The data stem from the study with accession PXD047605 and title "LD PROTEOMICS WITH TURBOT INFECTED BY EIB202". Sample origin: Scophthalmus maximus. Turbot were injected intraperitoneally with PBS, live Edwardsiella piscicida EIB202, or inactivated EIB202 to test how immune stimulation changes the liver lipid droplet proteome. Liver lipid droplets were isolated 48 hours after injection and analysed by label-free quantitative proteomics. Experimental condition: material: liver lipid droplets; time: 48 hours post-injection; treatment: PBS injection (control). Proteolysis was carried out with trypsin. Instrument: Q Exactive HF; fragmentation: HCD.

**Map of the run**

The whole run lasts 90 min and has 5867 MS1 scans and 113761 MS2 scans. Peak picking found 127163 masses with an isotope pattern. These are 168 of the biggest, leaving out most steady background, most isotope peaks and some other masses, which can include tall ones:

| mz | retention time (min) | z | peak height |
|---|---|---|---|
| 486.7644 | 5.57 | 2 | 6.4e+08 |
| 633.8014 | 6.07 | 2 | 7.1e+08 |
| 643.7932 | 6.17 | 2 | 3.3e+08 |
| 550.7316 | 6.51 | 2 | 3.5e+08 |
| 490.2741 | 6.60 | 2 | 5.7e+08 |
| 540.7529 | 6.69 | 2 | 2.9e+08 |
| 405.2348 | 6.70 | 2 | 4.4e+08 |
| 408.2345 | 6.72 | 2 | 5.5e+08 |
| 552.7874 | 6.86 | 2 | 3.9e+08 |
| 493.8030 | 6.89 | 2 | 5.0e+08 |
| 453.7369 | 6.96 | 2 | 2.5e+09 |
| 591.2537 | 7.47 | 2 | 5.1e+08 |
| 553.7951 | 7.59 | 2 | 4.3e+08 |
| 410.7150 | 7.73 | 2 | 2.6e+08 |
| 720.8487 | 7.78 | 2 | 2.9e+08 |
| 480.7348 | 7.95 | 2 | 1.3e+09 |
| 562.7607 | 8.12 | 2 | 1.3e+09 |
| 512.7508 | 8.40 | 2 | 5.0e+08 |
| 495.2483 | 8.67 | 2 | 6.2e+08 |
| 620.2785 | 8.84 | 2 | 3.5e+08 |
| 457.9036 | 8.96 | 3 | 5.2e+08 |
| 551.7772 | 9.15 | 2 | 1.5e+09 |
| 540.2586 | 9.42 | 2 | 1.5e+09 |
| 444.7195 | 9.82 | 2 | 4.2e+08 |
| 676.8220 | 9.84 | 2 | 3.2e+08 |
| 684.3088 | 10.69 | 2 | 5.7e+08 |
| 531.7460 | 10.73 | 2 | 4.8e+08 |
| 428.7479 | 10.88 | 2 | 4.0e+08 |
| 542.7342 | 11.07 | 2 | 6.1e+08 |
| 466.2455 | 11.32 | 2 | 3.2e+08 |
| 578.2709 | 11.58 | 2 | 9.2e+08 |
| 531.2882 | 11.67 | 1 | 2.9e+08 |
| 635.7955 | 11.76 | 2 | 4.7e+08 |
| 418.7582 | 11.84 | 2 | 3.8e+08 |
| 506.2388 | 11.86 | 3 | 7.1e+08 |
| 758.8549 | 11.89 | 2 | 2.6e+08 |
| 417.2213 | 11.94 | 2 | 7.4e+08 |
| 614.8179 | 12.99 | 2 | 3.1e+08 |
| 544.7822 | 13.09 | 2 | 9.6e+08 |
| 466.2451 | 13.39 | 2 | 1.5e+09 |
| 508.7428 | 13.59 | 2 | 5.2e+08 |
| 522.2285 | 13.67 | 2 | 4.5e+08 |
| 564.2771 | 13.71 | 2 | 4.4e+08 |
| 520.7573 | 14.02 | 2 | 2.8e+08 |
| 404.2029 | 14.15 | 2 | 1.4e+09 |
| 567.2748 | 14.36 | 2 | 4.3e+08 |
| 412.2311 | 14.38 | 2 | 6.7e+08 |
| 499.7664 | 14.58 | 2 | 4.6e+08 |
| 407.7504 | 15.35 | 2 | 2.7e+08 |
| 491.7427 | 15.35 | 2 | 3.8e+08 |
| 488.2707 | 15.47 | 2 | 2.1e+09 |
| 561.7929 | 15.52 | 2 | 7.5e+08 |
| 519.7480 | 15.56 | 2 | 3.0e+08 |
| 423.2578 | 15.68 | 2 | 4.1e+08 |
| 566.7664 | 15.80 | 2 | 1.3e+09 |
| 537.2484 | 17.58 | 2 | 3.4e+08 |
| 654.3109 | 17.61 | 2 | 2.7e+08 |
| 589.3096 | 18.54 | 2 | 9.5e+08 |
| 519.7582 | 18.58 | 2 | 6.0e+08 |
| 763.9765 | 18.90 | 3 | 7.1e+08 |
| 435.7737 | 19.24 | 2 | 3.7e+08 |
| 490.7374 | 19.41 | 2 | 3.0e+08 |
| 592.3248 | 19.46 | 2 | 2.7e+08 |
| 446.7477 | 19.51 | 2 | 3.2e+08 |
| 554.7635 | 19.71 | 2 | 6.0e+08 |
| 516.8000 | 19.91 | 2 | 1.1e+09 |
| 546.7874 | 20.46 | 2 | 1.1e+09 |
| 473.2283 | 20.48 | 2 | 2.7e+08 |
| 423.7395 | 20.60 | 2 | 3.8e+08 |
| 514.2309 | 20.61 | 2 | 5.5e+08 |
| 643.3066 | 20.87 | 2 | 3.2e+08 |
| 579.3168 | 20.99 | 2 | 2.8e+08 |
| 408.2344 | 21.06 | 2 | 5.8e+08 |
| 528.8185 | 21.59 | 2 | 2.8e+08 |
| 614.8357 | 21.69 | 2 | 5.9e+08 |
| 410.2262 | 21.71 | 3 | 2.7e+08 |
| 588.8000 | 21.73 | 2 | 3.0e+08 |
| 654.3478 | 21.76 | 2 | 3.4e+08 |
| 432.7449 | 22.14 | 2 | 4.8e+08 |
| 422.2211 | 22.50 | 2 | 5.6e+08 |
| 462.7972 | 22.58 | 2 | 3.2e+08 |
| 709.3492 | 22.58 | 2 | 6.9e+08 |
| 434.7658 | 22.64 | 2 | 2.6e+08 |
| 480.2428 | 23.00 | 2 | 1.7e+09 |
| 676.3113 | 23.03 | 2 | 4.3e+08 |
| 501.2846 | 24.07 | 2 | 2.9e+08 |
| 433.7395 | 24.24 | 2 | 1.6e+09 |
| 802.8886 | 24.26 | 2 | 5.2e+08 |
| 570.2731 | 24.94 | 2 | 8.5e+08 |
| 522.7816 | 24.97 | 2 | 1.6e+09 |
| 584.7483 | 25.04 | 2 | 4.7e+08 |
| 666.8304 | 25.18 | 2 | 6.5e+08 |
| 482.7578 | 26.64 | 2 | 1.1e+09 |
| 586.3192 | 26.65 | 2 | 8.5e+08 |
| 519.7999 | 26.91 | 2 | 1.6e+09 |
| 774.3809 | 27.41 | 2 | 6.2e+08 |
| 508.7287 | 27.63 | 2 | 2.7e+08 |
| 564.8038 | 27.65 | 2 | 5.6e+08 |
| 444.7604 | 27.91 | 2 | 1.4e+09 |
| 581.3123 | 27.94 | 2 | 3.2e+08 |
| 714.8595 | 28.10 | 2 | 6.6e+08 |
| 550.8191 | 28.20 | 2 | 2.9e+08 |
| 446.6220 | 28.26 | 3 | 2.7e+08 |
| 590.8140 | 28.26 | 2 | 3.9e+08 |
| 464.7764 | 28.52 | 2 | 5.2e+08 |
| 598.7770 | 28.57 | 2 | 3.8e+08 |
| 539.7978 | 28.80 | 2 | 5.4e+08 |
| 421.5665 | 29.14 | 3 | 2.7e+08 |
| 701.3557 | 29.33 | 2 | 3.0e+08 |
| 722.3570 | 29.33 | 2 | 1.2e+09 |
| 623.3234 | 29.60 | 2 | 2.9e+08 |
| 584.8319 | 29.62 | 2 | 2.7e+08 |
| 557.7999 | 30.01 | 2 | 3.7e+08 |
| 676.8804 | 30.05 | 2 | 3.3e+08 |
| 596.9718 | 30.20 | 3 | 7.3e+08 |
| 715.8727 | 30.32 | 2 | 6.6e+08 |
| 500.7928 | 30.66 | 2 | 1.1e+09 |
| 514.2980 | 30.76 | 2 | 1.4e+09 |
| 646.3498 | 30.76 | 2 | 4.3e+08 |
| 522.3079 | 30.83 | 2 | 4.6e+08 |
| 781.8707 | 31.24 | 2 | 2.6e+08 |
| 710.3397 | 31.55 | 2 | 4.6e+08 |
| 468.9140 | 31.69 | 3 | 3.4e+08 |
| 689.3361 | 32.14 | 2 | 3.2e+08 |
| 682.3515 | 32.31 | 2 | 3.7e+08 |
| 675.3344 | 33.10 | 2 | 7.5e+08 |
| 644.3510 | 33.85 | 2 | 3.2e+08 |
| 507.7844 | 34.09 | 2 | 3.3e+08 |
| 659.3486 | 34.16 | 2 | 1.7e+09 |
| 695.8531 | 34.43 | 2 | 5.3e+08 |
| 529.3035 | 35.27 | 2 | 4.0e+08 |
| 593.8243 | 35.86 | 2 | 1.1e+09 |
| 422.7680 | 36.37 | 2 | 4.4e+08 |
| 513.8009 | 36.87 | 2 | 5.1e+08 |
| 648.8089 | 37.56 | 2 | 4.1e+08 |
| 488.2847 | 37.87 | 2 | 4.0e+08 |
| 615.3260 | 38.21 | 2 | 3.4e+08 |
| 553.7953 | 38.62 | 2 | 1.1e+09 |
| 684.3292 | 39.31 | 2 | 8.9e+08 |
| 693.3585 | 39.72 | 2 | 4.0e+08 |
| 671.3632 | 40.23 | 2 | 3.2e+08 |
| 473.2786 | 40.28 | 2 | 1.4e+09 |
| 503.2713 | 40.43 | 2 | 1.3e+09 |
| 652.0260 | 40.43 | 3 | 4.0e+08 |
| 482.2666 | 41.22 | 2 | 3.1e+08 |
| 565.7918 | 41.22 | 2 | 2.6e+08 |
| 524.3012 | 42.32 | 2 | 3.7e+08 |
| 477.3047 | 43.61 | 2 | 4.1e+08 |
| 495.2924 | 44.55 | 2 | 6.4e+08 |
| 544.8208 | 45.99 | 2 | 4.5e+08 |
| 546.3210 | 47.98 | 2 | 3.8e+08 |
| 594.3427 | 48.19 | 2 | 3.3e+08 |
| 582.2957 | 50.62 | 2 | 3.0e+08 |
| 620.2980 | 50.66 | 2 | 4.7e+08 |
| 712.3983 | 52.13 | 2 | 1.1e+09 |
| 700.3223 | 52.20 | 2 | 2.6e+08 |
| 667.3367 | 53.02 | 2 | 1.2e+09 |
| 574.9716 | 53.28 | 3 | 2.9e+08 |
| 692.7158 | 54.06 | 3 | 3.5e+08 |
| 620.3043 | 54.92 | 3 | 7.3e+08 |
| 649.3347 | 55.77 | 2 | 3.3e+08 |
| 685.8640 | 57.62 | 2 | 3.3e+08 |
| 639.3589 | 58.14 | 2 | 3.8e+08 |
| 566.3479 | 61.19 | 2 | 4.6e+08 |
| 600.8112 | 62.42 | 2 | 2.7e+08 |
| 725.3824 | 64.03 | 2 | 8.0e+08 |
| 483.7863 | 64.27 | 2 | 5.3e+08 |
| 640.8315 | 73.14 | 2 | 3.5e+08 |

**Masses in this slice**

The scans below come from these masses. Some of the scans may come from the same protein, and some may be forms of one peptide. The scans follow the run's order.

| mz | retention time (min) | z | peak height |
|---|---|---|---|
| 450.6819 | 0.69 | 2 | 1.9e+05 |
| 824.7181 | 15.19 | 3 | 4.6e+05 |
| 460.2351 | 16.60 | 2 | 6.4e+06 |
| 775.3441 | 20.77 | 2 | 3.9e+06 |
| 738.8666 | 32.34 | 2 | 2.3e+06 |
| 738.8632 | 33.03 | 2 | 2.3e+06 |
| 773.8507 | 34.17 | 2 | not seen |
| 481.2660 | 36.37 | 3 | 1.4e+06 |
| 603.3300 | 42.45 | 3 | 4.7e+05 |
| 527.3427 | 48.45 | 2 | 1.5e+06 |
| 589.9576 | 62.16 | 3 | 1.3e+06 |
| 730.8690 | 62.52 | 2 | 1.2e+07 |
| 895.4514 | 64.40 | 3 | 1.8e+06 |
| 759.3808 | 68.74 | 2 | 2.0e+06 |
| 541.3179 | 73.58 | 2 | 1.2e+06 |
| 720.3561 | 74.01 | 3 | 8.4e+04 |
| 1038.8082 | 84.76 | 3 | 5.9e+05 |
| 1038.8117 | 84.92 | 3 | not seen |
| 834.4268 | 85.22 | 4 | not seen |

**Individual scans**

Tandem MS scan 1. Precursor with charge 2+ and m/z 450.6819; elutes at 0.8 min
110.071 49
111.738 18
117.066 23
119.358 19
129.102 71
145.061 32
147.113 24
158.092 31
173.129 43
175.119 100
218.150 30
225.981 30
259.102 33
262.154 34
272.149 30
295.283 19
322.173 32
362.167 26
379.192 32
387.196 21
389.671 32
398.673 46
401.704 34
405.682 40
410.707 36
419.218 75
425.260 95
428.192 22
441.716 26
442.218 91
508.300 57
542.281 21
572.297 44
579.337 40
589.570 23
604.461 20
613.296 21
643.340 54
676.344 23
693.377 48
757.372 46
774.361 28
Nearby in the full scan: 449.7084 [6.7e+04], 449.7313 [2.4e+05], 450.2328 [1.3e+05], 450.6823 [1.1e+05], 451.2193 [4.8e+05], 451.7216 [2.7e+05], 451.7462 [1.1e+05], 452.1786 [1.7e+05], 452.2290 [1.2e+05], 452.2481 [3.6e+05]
Interpreted peaks: none made
Best hit: none found

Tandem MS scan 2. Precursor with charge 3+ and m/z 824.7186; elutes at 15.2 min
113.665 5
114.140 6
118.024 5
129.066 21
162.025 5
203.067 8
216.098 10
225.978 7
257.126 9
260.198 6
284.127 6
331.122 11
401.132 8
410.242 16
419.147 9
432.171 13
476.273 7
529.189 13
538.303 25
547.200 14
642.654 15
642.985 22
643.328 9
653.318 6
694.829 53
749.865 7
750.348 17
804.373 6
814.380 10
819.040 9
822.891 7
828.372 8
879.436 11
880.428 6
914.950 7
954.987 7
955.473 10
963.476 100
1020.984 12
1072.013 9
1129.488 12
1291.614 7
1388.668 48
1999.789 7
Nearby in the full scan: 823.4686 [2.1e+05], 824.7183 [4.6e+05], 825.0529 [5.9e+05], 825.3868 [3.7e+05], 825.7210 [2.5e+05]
Interpreted peaks:
260.198	y2
476.273	y4
1291.614	y12
1388.668	y13
694.829	y13++
822.891	y15++
879.436	y16++
914.950	y17++
963.476	y18++
1020.984	y19++
129.066	b2
216.098	b3
331.122	b4
432.171	b5
547.200	b6
828.372	b9
749.865	y14-H2O++
750.348	y14-NH3++
814.380	y15-NH3++
529.189	b6-H2O
819.040	precursor-NH3+++
203.067	internal SD
257.126	internal QQ
410.242	internal PALQ
538.303	internal PALQQ
Best hit: GASDTDPALQQPPSEDKGSDSELK
Chance of being right: 0.99
From: Phosphatidate cytidylyltransferase (SMAX5B_018825, A0A2U9BQW7)

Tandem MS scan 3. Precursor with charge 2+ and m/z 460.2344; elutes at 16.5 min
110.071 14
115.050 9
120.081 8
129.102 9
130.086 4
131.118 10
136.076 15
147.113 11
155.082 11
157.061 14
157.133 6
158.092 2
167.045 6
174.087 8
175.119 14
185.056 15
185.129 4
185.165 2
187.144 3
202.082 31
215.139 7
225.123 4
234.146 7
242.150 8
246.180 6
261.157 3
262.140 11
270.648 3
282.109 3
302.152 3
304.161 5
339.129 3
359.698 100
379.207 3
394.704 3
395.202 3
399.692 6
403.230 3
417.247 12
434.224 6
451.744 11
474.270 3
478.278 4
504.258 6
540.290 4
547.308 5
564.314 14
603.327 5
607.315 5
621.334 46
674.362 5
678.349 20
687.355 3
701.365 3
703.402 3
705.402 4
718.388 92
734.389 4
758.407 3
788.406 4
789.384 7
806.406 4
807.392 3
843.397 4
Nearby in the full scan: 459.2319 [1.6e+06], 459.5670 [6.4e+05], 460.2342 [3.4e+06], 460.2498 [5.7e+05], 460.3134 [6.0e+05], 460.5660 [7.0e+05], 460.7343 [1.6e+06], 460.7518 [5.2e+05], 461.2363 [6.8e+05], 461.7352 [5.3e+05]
Interpreted peaks:
175.119	y1
304.161	y2
417.247	y3
564.314	y4
621.334	y5
718.388	y6
359.698	y6++
202.082	b2
158.092	y1-NH3
603.327	y5-H2O
701.365	y6-NH3
185.056	b2-NH3
282.109	b3-NH3
339.129	b4-NH3
174.087	a2
155.082	internal PG
302.152	internal PGF
120.081	immonium F
Best hit: SNPGFLER
Chance of being right: 0.99
From: Transmembrane protein 43 (F2P81_012666, A0A6A4SS06)
Likely interfering peptide: MNAVGWGGK (2+, m/z 460.23): y1 147.113, y3 261.157, y5 504.258, y7 674.362, y8 788.406

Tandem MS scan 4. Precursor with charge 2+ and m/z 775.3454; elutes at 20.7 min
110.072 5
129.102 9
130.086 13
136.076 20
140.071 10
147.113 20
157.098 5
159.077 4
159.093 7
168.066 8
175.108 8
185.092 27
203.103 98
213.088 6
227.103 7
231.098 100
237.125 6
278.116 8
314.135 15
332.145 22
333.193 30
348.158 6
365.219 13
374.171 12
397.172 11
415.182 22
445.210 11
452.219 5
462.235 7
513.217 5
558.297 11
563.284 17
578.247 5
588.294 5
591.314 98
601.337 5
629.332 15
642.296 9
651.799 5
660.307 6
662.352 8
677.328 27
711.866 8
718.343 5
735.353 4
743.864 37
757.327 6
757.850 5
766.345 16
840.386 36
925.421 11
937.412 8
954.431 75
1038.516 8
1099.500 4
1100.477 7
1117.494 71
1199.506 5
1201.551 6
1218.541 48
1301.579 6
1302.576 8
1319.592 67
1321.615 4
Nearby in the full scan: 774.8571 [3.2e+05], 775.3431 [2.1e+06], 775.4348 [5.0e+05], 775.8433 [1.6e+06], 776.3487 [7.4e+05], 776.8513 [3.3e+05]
Interpreted peaks:
147.113	y1
333.193	y2
462.235	y3
563.284	y4
677.328	y5
840.386	y6
954.431	y7
1117.494	y8
1218.541	y9
1319.592	y10
231.098	b2
332.145	b3
129.102	y1-H2O
130.086	y1-NH3
445.210	y3-NH3
937.412	y7-NH3
1100.477	y8-NH3
1301.579	y10-H2O
1302.576	y10-NH3
213.088	b2-H2O
314.135	b3-H2O
415.182	b4-H2O
578.247	b5-H2O
203.103	a2
766.345	precursor-H2O++
278.116	internal YN
136.076	immonium Y
159.093	immonium W
Best hit: TETTYNYNTEWK
Chance of being right: 0.99
From: Transmembrane protein 43 (F2P81_012666, A0A6A4SS06)

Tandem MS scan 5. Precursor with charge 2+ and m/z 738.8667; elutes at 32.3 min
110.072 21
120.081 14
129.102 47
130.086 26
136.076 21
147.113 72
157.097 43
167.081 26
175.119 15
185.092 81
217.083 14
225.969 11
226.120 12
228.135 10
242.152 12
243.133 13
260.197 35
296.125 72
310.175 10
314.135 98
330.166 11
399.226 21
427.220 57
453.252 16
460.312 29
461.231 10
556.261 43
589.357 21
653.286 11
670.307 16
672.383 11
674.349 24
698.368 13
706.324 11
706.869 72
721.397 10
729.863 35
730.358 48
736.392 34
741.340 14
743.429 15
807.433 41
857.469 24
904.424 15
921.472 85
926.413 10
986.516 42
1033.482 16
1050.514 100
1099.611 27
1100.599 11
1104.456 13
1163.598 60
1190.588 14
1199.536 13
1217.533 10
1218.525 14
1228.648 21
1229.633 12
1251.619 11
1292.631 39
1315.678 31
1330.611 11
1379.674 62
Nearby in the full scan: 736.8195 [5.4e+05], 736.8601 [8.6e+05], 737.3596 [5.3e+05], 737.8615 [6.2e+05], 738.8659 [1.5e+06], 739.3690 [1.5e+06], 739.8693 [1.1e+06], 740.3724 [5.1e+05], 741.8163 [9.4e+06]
Interpreted peaks:
147.113	y1
260.197	y2
460.312	y4
589.357	y5
736.392	y6
807.433	y7
921.472	y8
1050.514	y9
1163.598	y10
1292.631	y11
1379.674	y12
185.092	b2
314.135	b3
427.220	b4
556.261	b5
670.307	b6
741.340	b7
1104.456	b10
1217.533	b11
1330.611	b12
129.102	y1-H2O
130.086	y1-NH3
743.429	y7-CH4SO
857.469	y8-CH4SO
986.516	y9-CH4SO
1033.482	y9-NH3
1228.648	y11-CH4SO
1315.678	y12-CH4SO
167.081	b2-H2O
296.125	b3-H2O
1199.536	b11-H2O
157.097	a2
399.226	a4
706.869	precursor-CH4SO++
729.863	precursor-H2O++
730.358	precursor-NH3++
217.083	internal SE
243.133	internal EL
330.166	internal SEL
Best hit: PSELENAM[Oxidation]ESLIK
Chance of being right: 0.99
From: EF-hand domain-containing protein (F2P81_023382, A0A6A4RZ17)

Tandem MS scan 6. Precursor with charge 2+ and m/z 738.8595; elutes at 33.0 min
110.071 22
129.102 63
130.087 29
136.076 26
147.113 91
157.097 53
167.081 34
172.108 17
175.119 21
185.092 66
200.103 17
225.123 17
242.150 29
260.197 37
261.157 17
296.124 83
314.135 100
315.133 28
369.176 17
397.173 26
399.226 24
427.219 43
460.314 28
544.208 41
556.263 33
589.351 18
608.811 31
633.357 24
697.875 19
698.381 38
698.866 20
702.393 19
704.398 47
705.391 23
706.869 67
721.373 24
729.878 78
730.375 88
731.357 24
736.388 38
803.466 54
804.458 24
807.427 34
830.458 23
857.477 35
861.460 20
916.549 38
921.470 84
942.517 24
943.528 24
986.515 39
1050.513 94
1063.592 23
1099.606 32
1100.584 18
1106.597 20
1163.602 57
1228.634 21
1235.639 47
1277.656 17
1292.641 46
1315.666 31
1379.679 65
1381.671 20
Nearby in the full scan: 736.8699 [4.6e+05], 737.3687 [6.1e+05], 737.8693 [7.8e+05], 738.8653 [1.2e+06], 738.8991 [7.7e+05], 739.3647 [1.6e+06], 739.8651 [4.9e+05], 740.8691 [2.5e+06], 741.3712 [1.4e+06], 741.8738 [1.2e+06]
The same precursor as scan 5. The peaks in common include scan 5's y5, y6, y7, y8, y9, y10, y11 and y12.
Interpreted peaks:
147.113	y1
260.197	y2
460.314	y4
589.351	y5
736.388	y6
807.427	y7
921.470	y8
1050.513	y9
1163.602	y10
1292.641	y11
1379.679	y12
185.092	b2
314.135	b3
427.219	b4
556.263	b5
129.102	y1-H2O
130.087	y1-NH3
857.477	y8-CH4SO
986.515	y9-CH4SO
1099.606	y10-CH4SO
1228.634	y11-CH4SO
1315.666	y12-CH4SO
167.081	b2-H2O
296.124	b3-H2O
157.097	a2
399.226	a4
706.869	precursor-CH4SO++
315.133	internal ENA
Best hit: PSELENAM[Oxidation]ESLIK
Chance of being right: 0.90
From: EF-hand domain-containing protein (F2P81_023382, A0A6A4RZ17)

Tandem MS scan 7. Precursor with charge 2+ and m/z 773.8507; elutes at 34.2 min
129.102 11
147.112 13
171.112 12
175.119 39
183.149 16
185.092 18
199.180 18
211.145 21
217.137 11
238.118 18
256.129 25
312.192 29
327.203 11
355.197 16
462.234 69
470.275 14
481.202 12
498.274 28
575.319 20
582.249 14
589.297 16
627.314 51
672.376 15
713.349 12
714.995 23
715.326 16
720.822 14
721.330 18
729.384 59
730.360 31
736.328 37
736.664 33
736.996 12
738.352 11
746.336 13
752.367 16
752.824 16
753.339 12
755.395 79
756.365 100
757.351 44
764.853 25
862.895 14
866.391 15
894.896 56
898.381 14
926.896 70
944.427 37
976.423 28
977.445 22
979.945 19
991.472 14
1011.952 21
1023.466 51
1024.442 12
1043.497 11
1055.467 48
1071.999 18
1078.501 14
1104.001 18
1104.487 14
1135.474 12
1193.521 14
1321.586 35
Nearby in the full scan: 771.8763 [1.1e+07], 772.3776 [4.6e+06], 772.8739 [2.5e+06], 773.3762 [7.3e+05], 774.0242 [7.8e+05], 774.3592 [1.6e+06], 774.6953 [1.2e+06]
Interpreted peaks:
175.119	y1
752.367	y5
1043.497	y7
764.853	precursor-H2O++
Best hit: QVEM[Oxidation]YQWVEYR
Chance of being right: 0.90
From: Transmembrane protein 43 (F2P81_012666, A0A6A4SS06)
Likely interfering peptide: ILGADTSADLEETGR (2+, m/z 774.38): y4 462.234, y10 1078.501, y11 1193.521, y13 1321.586

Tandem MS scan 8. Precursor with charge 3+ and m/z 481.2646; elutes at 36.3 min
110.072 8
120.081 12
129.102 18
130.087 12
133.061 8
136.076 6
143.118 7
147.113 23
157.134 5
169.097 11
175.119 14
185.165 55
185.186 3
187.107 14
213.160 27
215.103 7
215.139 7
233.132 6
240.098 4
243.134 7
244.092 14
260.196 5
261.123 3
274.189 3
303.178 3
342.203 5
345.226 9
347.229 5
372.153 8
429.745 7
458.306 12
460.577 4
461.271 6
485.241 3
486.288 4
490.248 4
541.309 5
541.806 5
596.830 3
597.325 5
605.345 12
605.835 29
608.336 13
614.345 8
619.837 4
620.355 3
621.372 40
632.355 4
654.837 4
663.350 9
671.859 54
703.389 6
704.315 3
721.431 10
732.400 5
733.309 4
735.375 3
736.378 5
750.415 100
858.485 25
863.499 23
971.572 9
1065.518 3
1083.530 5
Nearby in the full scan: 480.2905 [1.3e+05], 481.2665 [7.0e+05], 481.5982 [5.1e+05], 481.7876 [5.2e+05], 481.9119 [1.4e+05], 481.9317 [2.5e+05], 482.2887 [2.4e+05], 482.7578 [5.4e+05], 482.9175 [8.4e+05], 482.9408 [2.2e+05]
Interpreted peaks:
147.113	y1
260.196	y2
347.229	y3
461.271	y4
608.336	y5
721.431	y6
858.485	y7
429.745	y7++
971.572	y8
486.288	y8++
614.345	y10++
671.859	y11++
215.103	b2
129.102	y1-H2O
130.087	y1-NH3
541.309	y9-H2O++
541.806	y9-NH3++
605.345	y10-H2O++
605.835	y10-NH3++
663.350	y11-NH3++
187.107	a2
372.153	internal DQQ
110.072	immonium H
120.081	immonium F
Best hit: VDQQLHIFNSLK
Chance of being right: 0.99
From: Phosphatidate cytidylyltransferase (SMAX5B_018825, A0A2U9BQW7)
Likely interfering peptide: VLEYLAVR (2+, m/z 481.79): y1 175.119, b2 213.160, y2 274.189, b3 342.203, y3 345.226, y4 458.306, y5 621.372, y6 750.415, y7 863.499

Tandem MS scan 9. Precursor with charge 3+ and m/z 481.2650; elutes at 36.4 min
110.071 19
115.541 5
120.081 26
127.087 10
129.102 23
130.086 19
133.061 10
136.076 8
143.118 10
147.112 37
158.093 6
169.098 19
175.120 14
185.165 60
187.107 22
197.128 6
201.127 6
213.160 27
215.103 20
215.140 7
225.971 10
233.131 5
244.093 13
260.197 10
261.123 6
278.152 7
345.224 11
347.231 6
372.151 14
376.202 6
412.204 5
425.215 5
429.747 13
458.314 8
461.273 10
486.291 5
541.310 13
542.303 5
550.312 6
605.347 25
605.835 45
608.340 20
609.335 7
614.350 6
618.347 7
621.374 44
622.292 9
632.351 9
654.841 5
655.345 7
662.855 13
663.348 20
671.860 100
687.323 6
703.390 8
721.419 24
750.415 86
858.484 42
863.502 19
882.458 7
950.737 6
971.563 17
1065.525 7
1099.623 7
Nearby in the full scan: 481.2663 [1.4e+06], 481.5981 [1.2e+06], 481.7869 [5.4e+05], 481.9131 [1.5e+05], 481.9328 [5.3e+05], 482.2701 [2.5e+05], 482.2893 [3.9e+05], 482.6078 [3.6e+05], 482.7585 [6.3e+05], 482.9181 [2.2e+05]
The same precursor as scan 8 and at about the same time. Shared peaks include that scan's y5, y6, y7, y7++, y8, y8++, y10++ and y11++.
Interpreted peaks:
147.112	y1
260.197	y2
347.231	y3
461.273	y4
608.340	y5
721.419	y6
858.484	y7
429.747	y7++
971.563	y8
486.291	y8++
1099.623	y9
550.312	y9++
614.350	y10++
671.860	y11++
215.103	b2
129.102	y1-H2O
130.086	y1-NH3
541.310	y9-H2O++
605.347	y10-H2O++
605.835	y10-NH3++
662.855	y11-H2O++
663.348	y11-NH3++
187.107	a2
244.093	internal DQ
372.151	internal DQQ
110.071	immonium H
120.081	immonium F
Best hit: VDQQLHIFNSLK
Chance of being right: 0.99
From: Phosphatidate cytidylyltransferase (SMAX5B_018825, A0A2U9BQW7)
Likely interfering peptide: VLEYLAVR (2+, m/z 481.79): y1 175.120, b2 213.160, y3 345.224, b5 618.347, y5 621.374, y6 750.415, y7 863.502

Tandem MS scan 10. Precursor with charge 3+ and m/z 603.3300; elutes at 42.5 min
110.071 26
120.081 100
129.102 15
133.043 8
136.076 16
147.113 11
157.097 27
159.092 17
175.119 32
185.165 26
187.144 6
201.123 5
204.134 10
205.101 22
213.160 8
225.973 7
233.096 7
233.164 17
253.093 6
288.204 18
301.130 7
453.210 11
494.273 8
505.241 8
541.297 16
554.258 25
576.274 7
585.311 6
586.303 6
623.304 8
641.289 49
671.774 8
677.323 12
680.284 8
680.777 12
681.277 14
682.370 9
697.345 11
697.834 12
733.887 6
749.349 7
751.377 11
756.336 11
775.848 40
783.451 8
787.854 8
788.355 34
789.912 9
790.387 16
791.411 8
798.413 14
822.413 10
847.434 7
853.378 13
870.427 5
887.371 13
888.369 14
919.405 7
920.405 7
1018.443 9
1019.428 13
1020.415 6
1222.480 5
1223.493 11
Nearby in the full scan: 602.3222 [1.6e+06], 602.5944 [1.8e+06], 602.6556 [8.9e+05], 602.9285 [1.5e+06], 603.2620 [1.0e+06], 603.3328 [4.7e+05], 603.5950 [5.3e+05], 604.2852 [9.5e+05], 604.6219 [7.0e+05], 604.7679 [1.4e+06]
Interpreted peaks: none made
Best hit: no peptide assigned

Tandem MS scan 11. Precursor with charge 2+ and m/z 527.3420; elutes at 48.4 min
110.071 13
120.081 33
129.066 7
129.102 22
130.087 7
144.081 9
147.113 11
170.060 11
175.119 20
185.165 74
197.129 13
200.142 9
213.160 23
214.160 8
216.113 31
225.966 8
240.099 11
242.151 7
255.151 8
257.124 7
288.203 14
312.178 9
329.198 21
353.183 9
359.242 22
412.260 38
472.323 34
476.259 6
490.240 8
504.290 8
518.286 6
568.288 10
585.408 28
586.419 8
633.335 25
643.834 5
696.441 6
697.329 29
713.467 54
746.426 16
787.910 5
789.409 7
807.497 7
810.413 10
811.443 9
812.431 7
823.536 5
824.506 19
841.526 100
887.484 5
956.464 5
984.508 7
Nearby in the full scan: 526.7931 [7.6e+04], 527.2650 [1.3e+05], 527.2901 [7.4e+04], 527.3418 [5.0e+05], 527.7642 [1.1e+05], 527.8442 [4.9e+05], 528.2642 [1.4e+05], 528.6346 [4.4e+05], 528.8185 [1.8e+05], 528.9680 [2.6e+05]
Interpreted peaks:
175.119	y1
288.203	y2
359.242	y3
472.323	y4
585.408	y5
713.467	y6
841.526	y7
213.160	b2
696.441	y6-NH3
824.506	y7-NH3
185.165	a2
242.151	internal IQ
257.124	internal QQ
Best hit: VIQQLLALR
Chance of being right: 0.99
From: Phosphatidate cytidylyltransferase (SMAX5B_018825, A0A2U9BQW7)

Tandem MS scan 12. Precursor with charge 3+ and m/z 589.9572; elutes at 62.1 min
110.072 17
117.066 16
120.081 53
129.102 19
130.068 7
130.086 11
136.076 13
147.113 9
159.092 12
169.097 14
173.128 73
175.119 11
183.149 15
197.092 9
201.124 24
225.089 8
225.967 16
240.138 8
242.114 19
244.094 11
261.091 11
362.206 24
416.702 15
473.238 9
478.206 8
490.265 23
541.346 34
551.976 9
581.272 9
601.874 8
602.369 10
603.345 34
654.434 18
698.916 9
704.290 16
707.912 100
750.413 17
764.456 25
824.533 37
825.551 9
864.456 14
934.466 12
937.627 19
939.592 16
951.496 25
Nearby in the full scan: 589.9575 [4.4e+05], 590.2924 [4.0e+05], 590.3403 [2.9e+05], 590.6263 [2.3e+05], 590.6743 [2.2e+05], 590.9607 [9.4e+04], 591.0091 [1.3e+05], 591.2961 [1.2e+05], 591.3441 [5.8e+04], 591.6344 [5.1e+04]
Interpreted peaks:
147.113	y1
362.206	y3
490.265	y4
603.345	y5
750.413	y6
864.456	y7
951.496	y8
201.124	b2
704.290	b6
129.102	y1-H2O
130.086	y1-NH3
473.238	y4-NH3
934.466	y8-NH3
173.128	a2
120.081	immonium F
Best hit: SLMENELSNFLQSQK
Chance of being right: 0.99
From: EF-hand domain-containing protein (F2P81_023382, A0A6A4RZ17)

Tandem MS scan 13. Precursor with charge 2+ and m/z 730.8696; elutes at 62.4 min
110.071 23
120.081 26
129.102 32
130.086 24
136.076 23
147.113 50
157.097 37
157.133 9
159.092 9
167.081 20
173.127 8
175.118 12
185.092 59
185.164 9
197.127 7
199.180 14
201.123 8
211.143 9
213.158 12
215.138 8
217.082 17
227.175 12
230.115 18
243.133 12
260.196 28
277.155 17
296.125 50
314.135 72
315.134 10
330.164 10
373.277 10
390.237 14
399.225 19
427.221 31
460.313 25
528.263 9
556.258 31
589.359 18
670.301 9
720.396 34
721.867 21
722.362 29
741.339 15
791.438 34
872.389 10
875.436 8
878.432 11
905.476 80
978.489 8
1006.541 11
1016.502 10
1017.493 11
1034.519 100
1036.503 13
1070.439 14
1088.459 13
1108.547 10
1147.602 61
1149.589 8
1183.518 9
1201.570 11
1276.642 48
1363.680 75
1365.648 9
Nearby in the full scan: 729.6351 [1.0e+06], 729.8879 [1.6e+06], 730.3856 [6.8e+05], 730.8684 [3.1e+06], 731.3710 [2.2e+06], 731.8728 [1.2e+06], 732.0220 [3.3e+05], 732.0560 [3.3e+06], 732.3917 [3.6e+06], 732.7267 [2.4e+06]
Compared with scan 6, the neutral mass is about 15.98 Da lighter. Shared peaks include that scan's b2, b3, b4, b5, y1, y2, y4 and y5. Moved by the same mass: that scan's y6 to 720.396, y7 to 791.438, y8 to 905.476, y9 to 1034.519, y10 to 1147.602.
Interpreted peaks:
147.113	y1
260.196	y2
373.277	y3
460.313	y4
589.359	y5
720.396	y6
791.438	y7
905.476	y8
1034.519	y9
1147.602	y10
1276.642	y11
1363.680	y12
185.092	b2
314.135	b3
427.221	b4
556.258	b5
670.301	b6
741.339	b7
872.389	b8
1088.459	b10
129.102	y1-H2O
130.086	y1-NH3
1016.502	y9-H2O
1017.493	y9-NH3
167.081	b2-H2O
296.125	b3-H2O
1070.439	b10-H2O
1183.518	b11-H2O
157.097	a2
399.225	a4
528.263	a5
721.867	precursor-H2O++
722.362	precursor-NH3++
173.127	internal SL-CO
199.180	internal LI-CO
201.123	internal SL
215.138	internal EL-CO
217.082	internal SE
227.175	internal LI
243.133	internal EL
330.164	internal SEL
Best hit: PSELENAMESLIK
Chance of being right: 0.99
From: EF-hand domain-containing protein (F2P81_023382, A0A6A4RZ17)

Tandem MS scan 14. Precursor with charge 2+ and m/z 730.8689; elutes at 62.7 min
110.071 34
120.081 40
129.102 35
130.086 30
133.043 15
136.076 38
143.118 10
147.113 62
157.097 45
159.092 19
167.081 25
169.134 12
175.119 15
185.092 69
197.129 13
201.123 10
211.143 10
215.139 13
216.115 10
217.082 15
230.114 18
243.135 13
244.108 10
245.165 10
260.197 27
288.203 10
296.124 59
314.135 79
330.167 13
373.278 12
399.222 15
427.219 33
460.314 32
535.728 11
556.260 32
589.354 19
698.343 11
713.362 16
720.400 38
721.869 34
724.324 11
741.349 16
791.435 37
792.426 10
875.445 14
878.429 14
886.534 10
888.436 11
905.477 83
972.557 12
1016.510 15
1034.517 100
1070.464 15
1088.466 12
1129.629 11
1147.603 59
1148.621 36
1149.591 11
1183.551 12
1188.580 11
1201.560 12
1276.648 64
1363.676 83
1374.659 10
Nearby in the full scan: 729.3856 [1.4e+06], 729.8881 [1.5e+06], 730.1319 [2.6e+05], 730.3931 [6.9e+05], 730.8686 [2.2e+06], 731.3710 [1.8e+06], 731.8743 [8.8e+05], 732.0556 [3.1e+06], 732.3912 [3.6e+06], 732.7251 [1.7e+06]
Same precursor as scan 13 and at about the same time. Shared peaks include scan 13's y5, y6, y7, y8, y9, y10, y11 and y12.
Interpreted peaks:
147.113	y1
260.197	y2
373.278	y3
460.314	y4
589.354	y5
720.400	y6
791.435	y7
905.477	y8
1034.517	y9
1147.603	y10
1276.648	y11
1363.676	y12
185.092	b2
314.135	b3
427.219	b4
556.260	b5
741.349	b7
1088.466	b10
129.102	y1-H2O
130.086	y1-NH3
1016.510	y9-H2O
167.081	b2-H2O
296.124	b3-H2O
157.097	a2
399.222	a4
721.869	precursor-H2O++
201.123	internal SL
215.139	internal EL-CO
217.082	internal SE
243.135	internal EL
330.167	internal SEL
Best hit: PSELENAMESLIK
Chance of being right: 0.99
From: EF-hand domain-containing protein (F2P81_023382, A0A6A4RZ17)

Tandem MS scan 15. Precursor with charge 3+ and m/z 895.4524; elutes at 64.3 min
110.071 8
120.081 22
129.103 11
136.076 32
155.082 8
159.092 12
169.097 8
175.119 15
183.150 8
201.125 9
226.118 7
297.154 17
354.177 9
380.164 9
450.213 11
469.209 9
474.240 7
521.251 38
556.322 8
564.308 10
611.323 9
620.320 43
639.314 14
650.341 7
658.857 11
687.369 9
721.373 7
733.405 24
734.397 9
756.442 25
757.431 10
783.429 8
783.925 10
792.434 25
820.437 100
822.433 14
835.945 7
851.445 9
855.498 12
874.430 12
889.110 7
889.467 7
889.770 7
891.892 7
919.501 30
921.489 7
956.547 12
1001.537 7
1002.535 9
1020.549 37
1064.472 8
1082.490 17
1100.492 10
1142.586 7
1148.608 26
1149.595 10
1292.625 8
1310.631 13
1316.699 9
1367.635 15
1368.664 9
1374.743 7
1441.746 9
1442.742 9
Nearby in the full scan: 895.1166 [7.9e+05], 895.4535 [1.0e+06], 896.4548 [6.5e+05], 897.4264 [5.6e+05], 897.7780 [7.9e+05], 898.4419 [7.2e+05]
Interpreted peaks:
175.119	y1
450.213	y3
521.251	y4
620.320	y5
733.405	y6
820.437	y7
919.501	y8
1020.549	y9
1148.608	y10
1316.699	y12
658.857	y12++
687.369	y13++
792.434	y15++
835.945	y16++
469.209	b4
639.314	b6
1100.492	b11
1310.631	b13
1367.635	b14
556.322	y5-CH4SO
756.442	y7-CH4SO
1002.535	y9-H2O
650.341	y12-NH3++
783.429	y15-H2O++
783.925	y15-NH3++
380.164	b3-H2O
1082.490	b11-H2O
1292.625	b13-H2O
611.323	a6
889.110	precursor-H2O+++
155.082	internal GP
169.097	internal PA
201.125	internal LS
226.118	internal GPA
297.154	internal PAQ
354.177	internal GPAQ
120.081	immonium F
136.076	immonium Y
Best hit: FSYAGLSGETSPLGPAQTVSIVAM[Oxidation]QR via the M+1 peak
Chance of being right: 0.99
From: Transmembrane protein 43 (F2P81_012666, A0A6A4SS06)

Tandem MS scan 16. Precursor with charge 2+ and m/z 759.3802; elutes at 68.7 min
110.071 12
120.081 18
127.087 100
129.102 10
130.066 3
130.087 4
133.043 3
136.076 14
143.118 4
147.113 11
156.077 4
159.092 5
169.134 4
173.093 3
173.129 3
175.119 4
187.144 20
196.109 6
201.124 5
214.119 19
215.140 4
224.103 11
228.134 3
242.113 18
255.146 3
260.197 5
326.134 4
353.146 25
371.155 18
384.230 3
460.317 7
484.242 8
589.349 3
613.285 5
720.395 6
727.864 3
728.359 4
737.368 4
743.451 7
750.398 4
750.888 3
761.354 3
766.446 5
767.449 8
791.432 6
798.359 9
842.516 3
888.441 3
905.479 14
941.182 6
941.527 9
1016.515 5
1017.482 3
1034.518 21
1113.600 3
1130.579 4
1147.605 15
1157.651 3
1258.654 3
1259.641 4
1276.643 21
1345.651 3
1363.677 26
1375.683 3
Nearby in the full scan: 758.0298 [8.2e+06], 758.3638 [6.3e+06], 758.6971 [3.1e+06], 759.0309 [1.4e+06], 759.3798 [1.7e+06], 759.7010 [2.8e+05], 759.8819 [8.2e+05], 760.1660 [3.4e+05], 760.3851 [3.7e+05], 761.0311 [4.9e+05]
Compared with scan 13, this peptide measures about 57.02 Da heavier. The peaks in common include scan 13's y5, y6, y7, y8, y9, y10, y11 and y12. Moved by the same mass: that scan's b2 to 242.113, b3 to 371.155, b4 to 484.242, b5 to 613.285, b7 to 798.359.
Interpreted peaks:
147.113	y1
260.197	y2
460.317	y4
589.349	y5
720.395	y6
791.432	y7
905.479	y8
1034.518	y9
1147.605	y10
1276.643	y11
1363.677	y12
242.113	b2
371.155	b3
484.242	b4
613.285	b5
798.359	b7
129.102	y1-H2O
130.087	y1-NH3
888.441	y8-NH3
1016.515	y9-H2O
1017.482	y9-NH3
1130.579	y10-NH3
1345.651	y12-H2O
224.103	b2-H2O
353.146	b3-H2O
127.087	a1
214.119	a2
173.129	internal SL-CO
201.124	internal SL
Best hit: [Carbamidomethyl]-PSELENAMESLIK
Chance of being right: 0.70
From: EF-hand domain-containing protein (F2P81_023382, A0A6A4RZ17), if the peptide is right

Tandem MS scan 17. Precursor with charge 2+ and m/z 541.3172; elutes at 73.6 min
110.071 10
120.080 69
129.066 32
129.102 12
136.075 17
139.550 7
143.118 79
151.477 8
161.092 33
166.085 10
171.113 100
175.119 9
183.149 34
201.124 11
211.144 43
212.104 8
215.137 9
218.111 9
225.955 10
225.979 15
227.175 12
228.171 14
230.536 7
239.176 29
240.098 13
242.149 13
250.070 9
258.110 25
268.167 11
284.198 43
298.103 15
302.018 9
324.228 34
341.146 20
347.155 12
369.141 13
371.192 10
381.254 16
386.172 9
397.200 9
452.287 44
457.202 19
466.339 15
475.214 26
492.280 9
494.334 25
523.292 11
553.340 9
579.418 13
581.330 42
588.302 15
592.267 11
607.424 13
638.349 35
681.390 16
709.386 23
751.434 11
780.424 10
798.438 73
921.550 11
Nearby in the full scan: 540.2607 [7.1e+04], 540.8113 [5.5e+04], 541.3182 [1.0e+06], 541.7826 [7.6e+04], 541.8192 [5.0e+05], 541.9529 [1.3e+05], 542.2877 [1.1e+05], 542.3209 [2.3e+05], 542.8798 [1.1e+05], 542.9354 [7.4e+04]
Interpreted peaks:
161.092	y2
218.111	y3
347.155	y4
475.214	y5
588.302	y6
798.438	y8
171.113	b2
284.198	b3
381.254	b4
494.334	b5
607.424	b6
921.550	b9
457.202	y5-H2O
780.424	y8-H2O
143.118	a2
466.339	a5
240.098	internal EGA-H2O
258.110	internal EGA
324.228	internal LLP
371.192	internal LQE
452.287	internal PLLQ
581.330	internal PLLQE
638.349	internal PLLQEG
Best hit: GLLPLLQEGAA
Chance of being right: 0.99
From: Phosphatidate cytidylyltransferase (SMAX5B_018825, A0A2U9BQW7)

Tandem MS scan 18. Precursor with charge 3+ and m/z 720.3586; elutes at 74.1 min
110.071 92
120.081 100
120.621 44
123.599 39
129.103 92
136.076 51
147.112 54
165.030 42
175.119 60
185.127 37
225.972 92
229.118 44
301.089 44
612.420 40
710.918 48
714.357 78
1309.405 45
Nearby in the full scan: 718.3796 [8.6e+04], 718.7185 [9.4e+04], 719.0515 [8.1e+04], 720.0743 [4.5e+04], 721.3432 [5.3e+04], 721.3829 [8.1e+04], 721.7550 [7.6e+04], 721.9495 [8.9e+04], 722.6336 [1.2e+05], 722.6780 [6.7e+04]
Interpreted peaks: none made
Best hit: none found

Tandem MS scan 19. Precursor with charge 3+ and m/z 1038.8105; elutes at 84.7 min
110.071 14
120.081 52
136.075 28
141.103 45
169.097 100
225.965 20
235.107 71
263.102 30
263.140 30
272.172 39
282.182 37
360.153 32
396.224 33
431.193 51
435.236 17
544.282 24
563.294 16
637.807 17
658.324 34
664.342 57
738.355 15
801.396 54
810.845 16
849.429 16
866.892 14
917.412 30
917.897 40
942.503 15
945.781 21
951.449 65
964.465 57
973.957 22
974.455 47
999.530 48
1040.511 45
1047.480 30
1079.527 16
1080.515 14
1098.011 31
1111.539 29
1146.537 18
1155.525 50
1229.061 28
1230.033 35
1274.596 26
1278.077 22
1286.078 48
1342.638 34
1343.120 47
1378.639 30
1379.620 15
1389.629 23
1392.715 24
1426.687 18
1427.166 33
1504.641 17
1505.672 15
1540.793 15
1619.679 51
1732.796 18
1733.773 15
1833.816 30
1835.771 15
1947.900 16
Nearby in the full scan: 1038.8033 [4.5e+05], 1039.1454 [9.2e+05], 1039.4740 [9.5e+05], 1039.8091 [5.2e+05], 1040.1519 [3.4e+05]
Interpreted peaks:
272.172	y2
435.236	y3
563.294	y4
664.342	y5
801.396	y6
964.465	y7
1111.539	y8
1274.596	y9
637.807	y9++
1389.629	y10
1504.641	y11
1619.679	y12
866.892	y13++
1833.816	y14
917.412	y14++
973.957	y15++
1047.480	y16++
1098.011	y17++
1155.525	y18++
1229.061	y19++
1286.078	y20++
1342.638	y21++
1426.687	y23++
951.449	y23+++
263.102	b2
360.153	b3
431.193	b4
544.282	b5
658.324	b6
235.107	a2
141.103	internal PA-CO
169.097	internal PA
282.182	internal PAL
396.224	internal PALN
110.071	immonium H
120.081	immonium F
136.075	immonium Y
974.455	y15++ isotope
Best hit: DFPALNFDTFLTIDDDYFYHTQYPR
Chance of being right: 0.99
From: Transmembrane protein 43 (F2P81_012666, A0A6A4SS06)

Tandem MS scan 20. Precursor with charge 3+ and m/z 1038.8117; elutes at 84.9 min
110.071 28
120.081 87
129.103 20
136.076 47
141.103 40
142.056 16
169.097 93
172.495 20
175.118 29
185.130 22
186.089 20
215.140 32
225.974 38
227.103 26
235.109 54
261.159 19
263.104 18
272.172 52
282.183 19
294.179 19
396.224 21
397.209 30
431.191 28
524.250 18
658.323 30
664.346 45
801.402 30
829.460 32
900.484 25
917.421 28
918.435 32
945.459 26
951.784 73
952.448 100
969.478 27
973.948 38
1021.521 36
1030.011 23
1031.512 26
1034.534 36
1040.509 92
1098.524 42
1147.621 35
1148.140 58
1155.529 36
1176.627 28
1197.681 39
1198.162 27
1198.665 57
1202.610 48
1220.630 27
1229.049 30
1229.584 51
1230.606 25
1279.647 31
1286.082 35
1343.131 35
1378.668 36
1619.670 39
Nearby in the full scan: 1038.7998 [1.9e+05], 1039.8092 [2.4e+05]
The same precursor as scan 19 and at about the same time. The peaks in common include scan 19's y5, y6, y12, y14++, y15++, y18++, y19++ and y20++.
Interpreted peaks:
175.118	y1
272.172	y2
664.346	y5
801.402	y6
1619.670	y12
917.421	y14++
973.948	y15++
1155.529	y18++
1229.049	y19++
1286.082	y20++
263.104	b2
431.191	b4
658.323	b6
235.109	a2
282.183	internal PAL
396.224	internal PALN
110.071	immonium H
120.081	immonium F
136.076	immonium Y
Best hit: DFPALNFDTFLTIDDDYFYHTQYPR
Chance of being right: 0.99
From: Transmembrane protein 43 (F2P81_012666, A0A6A4SS06)

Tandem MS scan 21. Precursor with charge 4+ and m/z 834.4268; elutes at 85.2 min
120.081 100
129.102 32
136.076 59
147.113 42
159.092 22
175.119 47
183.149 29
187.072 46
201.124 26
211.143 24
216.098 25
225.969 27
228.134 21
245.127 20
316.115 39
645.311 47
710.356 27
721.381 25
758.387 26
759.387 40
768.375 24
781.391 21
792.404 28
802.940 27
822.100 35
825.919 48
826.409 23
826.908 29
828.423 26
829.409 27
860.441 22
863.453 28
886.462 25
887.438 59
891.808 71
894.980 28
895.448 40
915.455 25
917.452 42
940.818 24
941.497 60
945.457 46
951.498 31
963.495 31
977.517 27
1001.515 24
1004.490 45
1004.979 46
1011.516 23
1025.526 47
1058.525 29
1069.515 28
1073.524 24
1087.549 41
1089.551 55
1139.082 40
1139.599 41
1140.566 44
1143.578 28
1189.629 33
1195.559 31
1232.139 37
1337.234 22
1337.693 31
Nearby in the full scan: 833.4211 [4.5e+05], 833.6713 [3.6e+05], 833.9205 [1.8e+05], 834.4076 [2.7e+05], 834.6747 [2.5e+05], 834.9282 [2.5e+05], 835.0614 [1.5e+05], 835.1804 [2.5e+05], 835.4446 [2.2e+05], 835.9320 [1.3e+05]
Interpreted peaks:
175.119	y1
645.311	y5
758.387	y6
1087.549	y9
768.375	y13++
887.438	b9
1073.524	b11
759.387	y13-H2O++
120.081	immonium F
Best hit: ALQTASSLDEGLSQVVSLGPFFSLELQNNNR
Chance of being right: 0.60
From: Transmembrane protein 43 (F2P81_012666, A0A6A4SS06), if the peptide is right

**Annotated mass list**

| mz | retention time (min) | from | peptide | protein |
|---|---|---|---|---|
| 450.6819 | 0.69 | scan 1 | unassigned | - |
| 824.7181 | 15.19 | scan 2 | GASDTDPALQQPPSEDKGSDSELK | Phosphatidate cytidylyltransferase (A0A2U9BQW7) |
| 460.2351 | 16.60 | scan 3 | SNPGFLER | Transmembrane protein 43 (A0A6A4SS06) |
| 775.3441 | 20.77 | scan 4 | TETTYNYNTEWK | Transmembrane protein 43 (A0A6A4SS06) |
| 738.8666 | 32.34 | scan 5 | PSELENAM[Oxidation]ESLIK | EF-hand domain-containing protein (A0A6A4RZ17) |
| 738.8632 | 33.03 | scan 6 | PSELENAM[Oxidation]ESLIK | EF-hand domain-containing protein (A0A6A4RZ17) |
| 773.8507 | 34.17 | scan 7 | QVEM[Oxidation]YQWVEYR | Transmembrane protein 43 (A0A6A4SS06) |
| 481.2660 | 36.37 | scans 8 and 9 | VDQQLHIFNSLK | Phosphatidate cytidylyltransferase (A0A2U9BQW7) |
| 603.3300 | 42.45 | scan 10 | unassigned | - |
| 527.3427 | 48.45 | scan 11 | VIQQLLALR | Phosphatidate cytidylyltransferase (A0A2U9BQW7) |
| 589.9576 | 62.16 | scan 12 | SLMENELSNFLQSQK | EF-hand domain-containing protein (A0A6A4RZ17) |
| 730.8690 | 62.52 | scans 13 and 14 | PSELENAMESLIK | EF-hand domain-containing protein (A0A6A4RZ17) |
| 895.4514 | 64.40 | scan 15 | FSYAGLSGETSPLGPAQTVSIVAM[Oxidation]QR via the M+1 peak | Transmembrane protein 43 (A0A6A4SS06) |
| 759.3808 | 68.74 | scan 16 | [Carbamidomethyl]-PSELENAMESLIK (uncertain) | EF-hand domain-containing protein (A0A6A4RZ17), if the peptide is right |
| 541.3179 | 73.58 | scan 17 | GLLPLLQEGAA | Phosphatidate cytidylyltransferase (A0A2U9BQW7) |
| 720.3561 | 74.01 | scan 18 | unassigned | - |
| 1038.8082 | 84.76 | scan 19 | DFPALNFDTFLTIDDDYFYHTQYPR | Transmembrane protein 43 (A0A6A4SS06) |
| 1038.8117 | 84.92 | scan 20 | DFPALNFDTFLTIDDDYFYHTQYPR | Transmembrane protein 43 (A0A6A4SS06) |
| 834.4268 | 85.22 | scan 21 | ALQTASSLDEGLSQVVSLGPFFSLELQNNNR (uncertain) | Transmembrane protein 43 (A0A6A4SS06), if the peptide is right |

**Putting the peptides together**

- Scans 2, 8, 9, 11 and 17: 4 peptides of Phosphatidate cytidylyltransferase (SMAX5B_018825, A0A2U9BQW7). These scans cover residues 448-471, 856-876 and 883-893 of its 893 residues.
- Scans 3, 4, 7, 15, 19 and 20: 5 peptides of Transmembrane protein 43 (F2P81_012666, A0A6A4SS06). These scans cover residues 76-83, 173-183, 196-207, 265-289 and 300-325 of its 457 residues. Scan 21 may belong here too.
- Scans 5, 6, 12, 13 and 14: 2 peptides of EF-hand domain-containing protein (F2P81_023382, A0A6A4RZ17). These scans cover residues 2-14 and 36-50 of its 183 residues. Scan 16 may belong here too.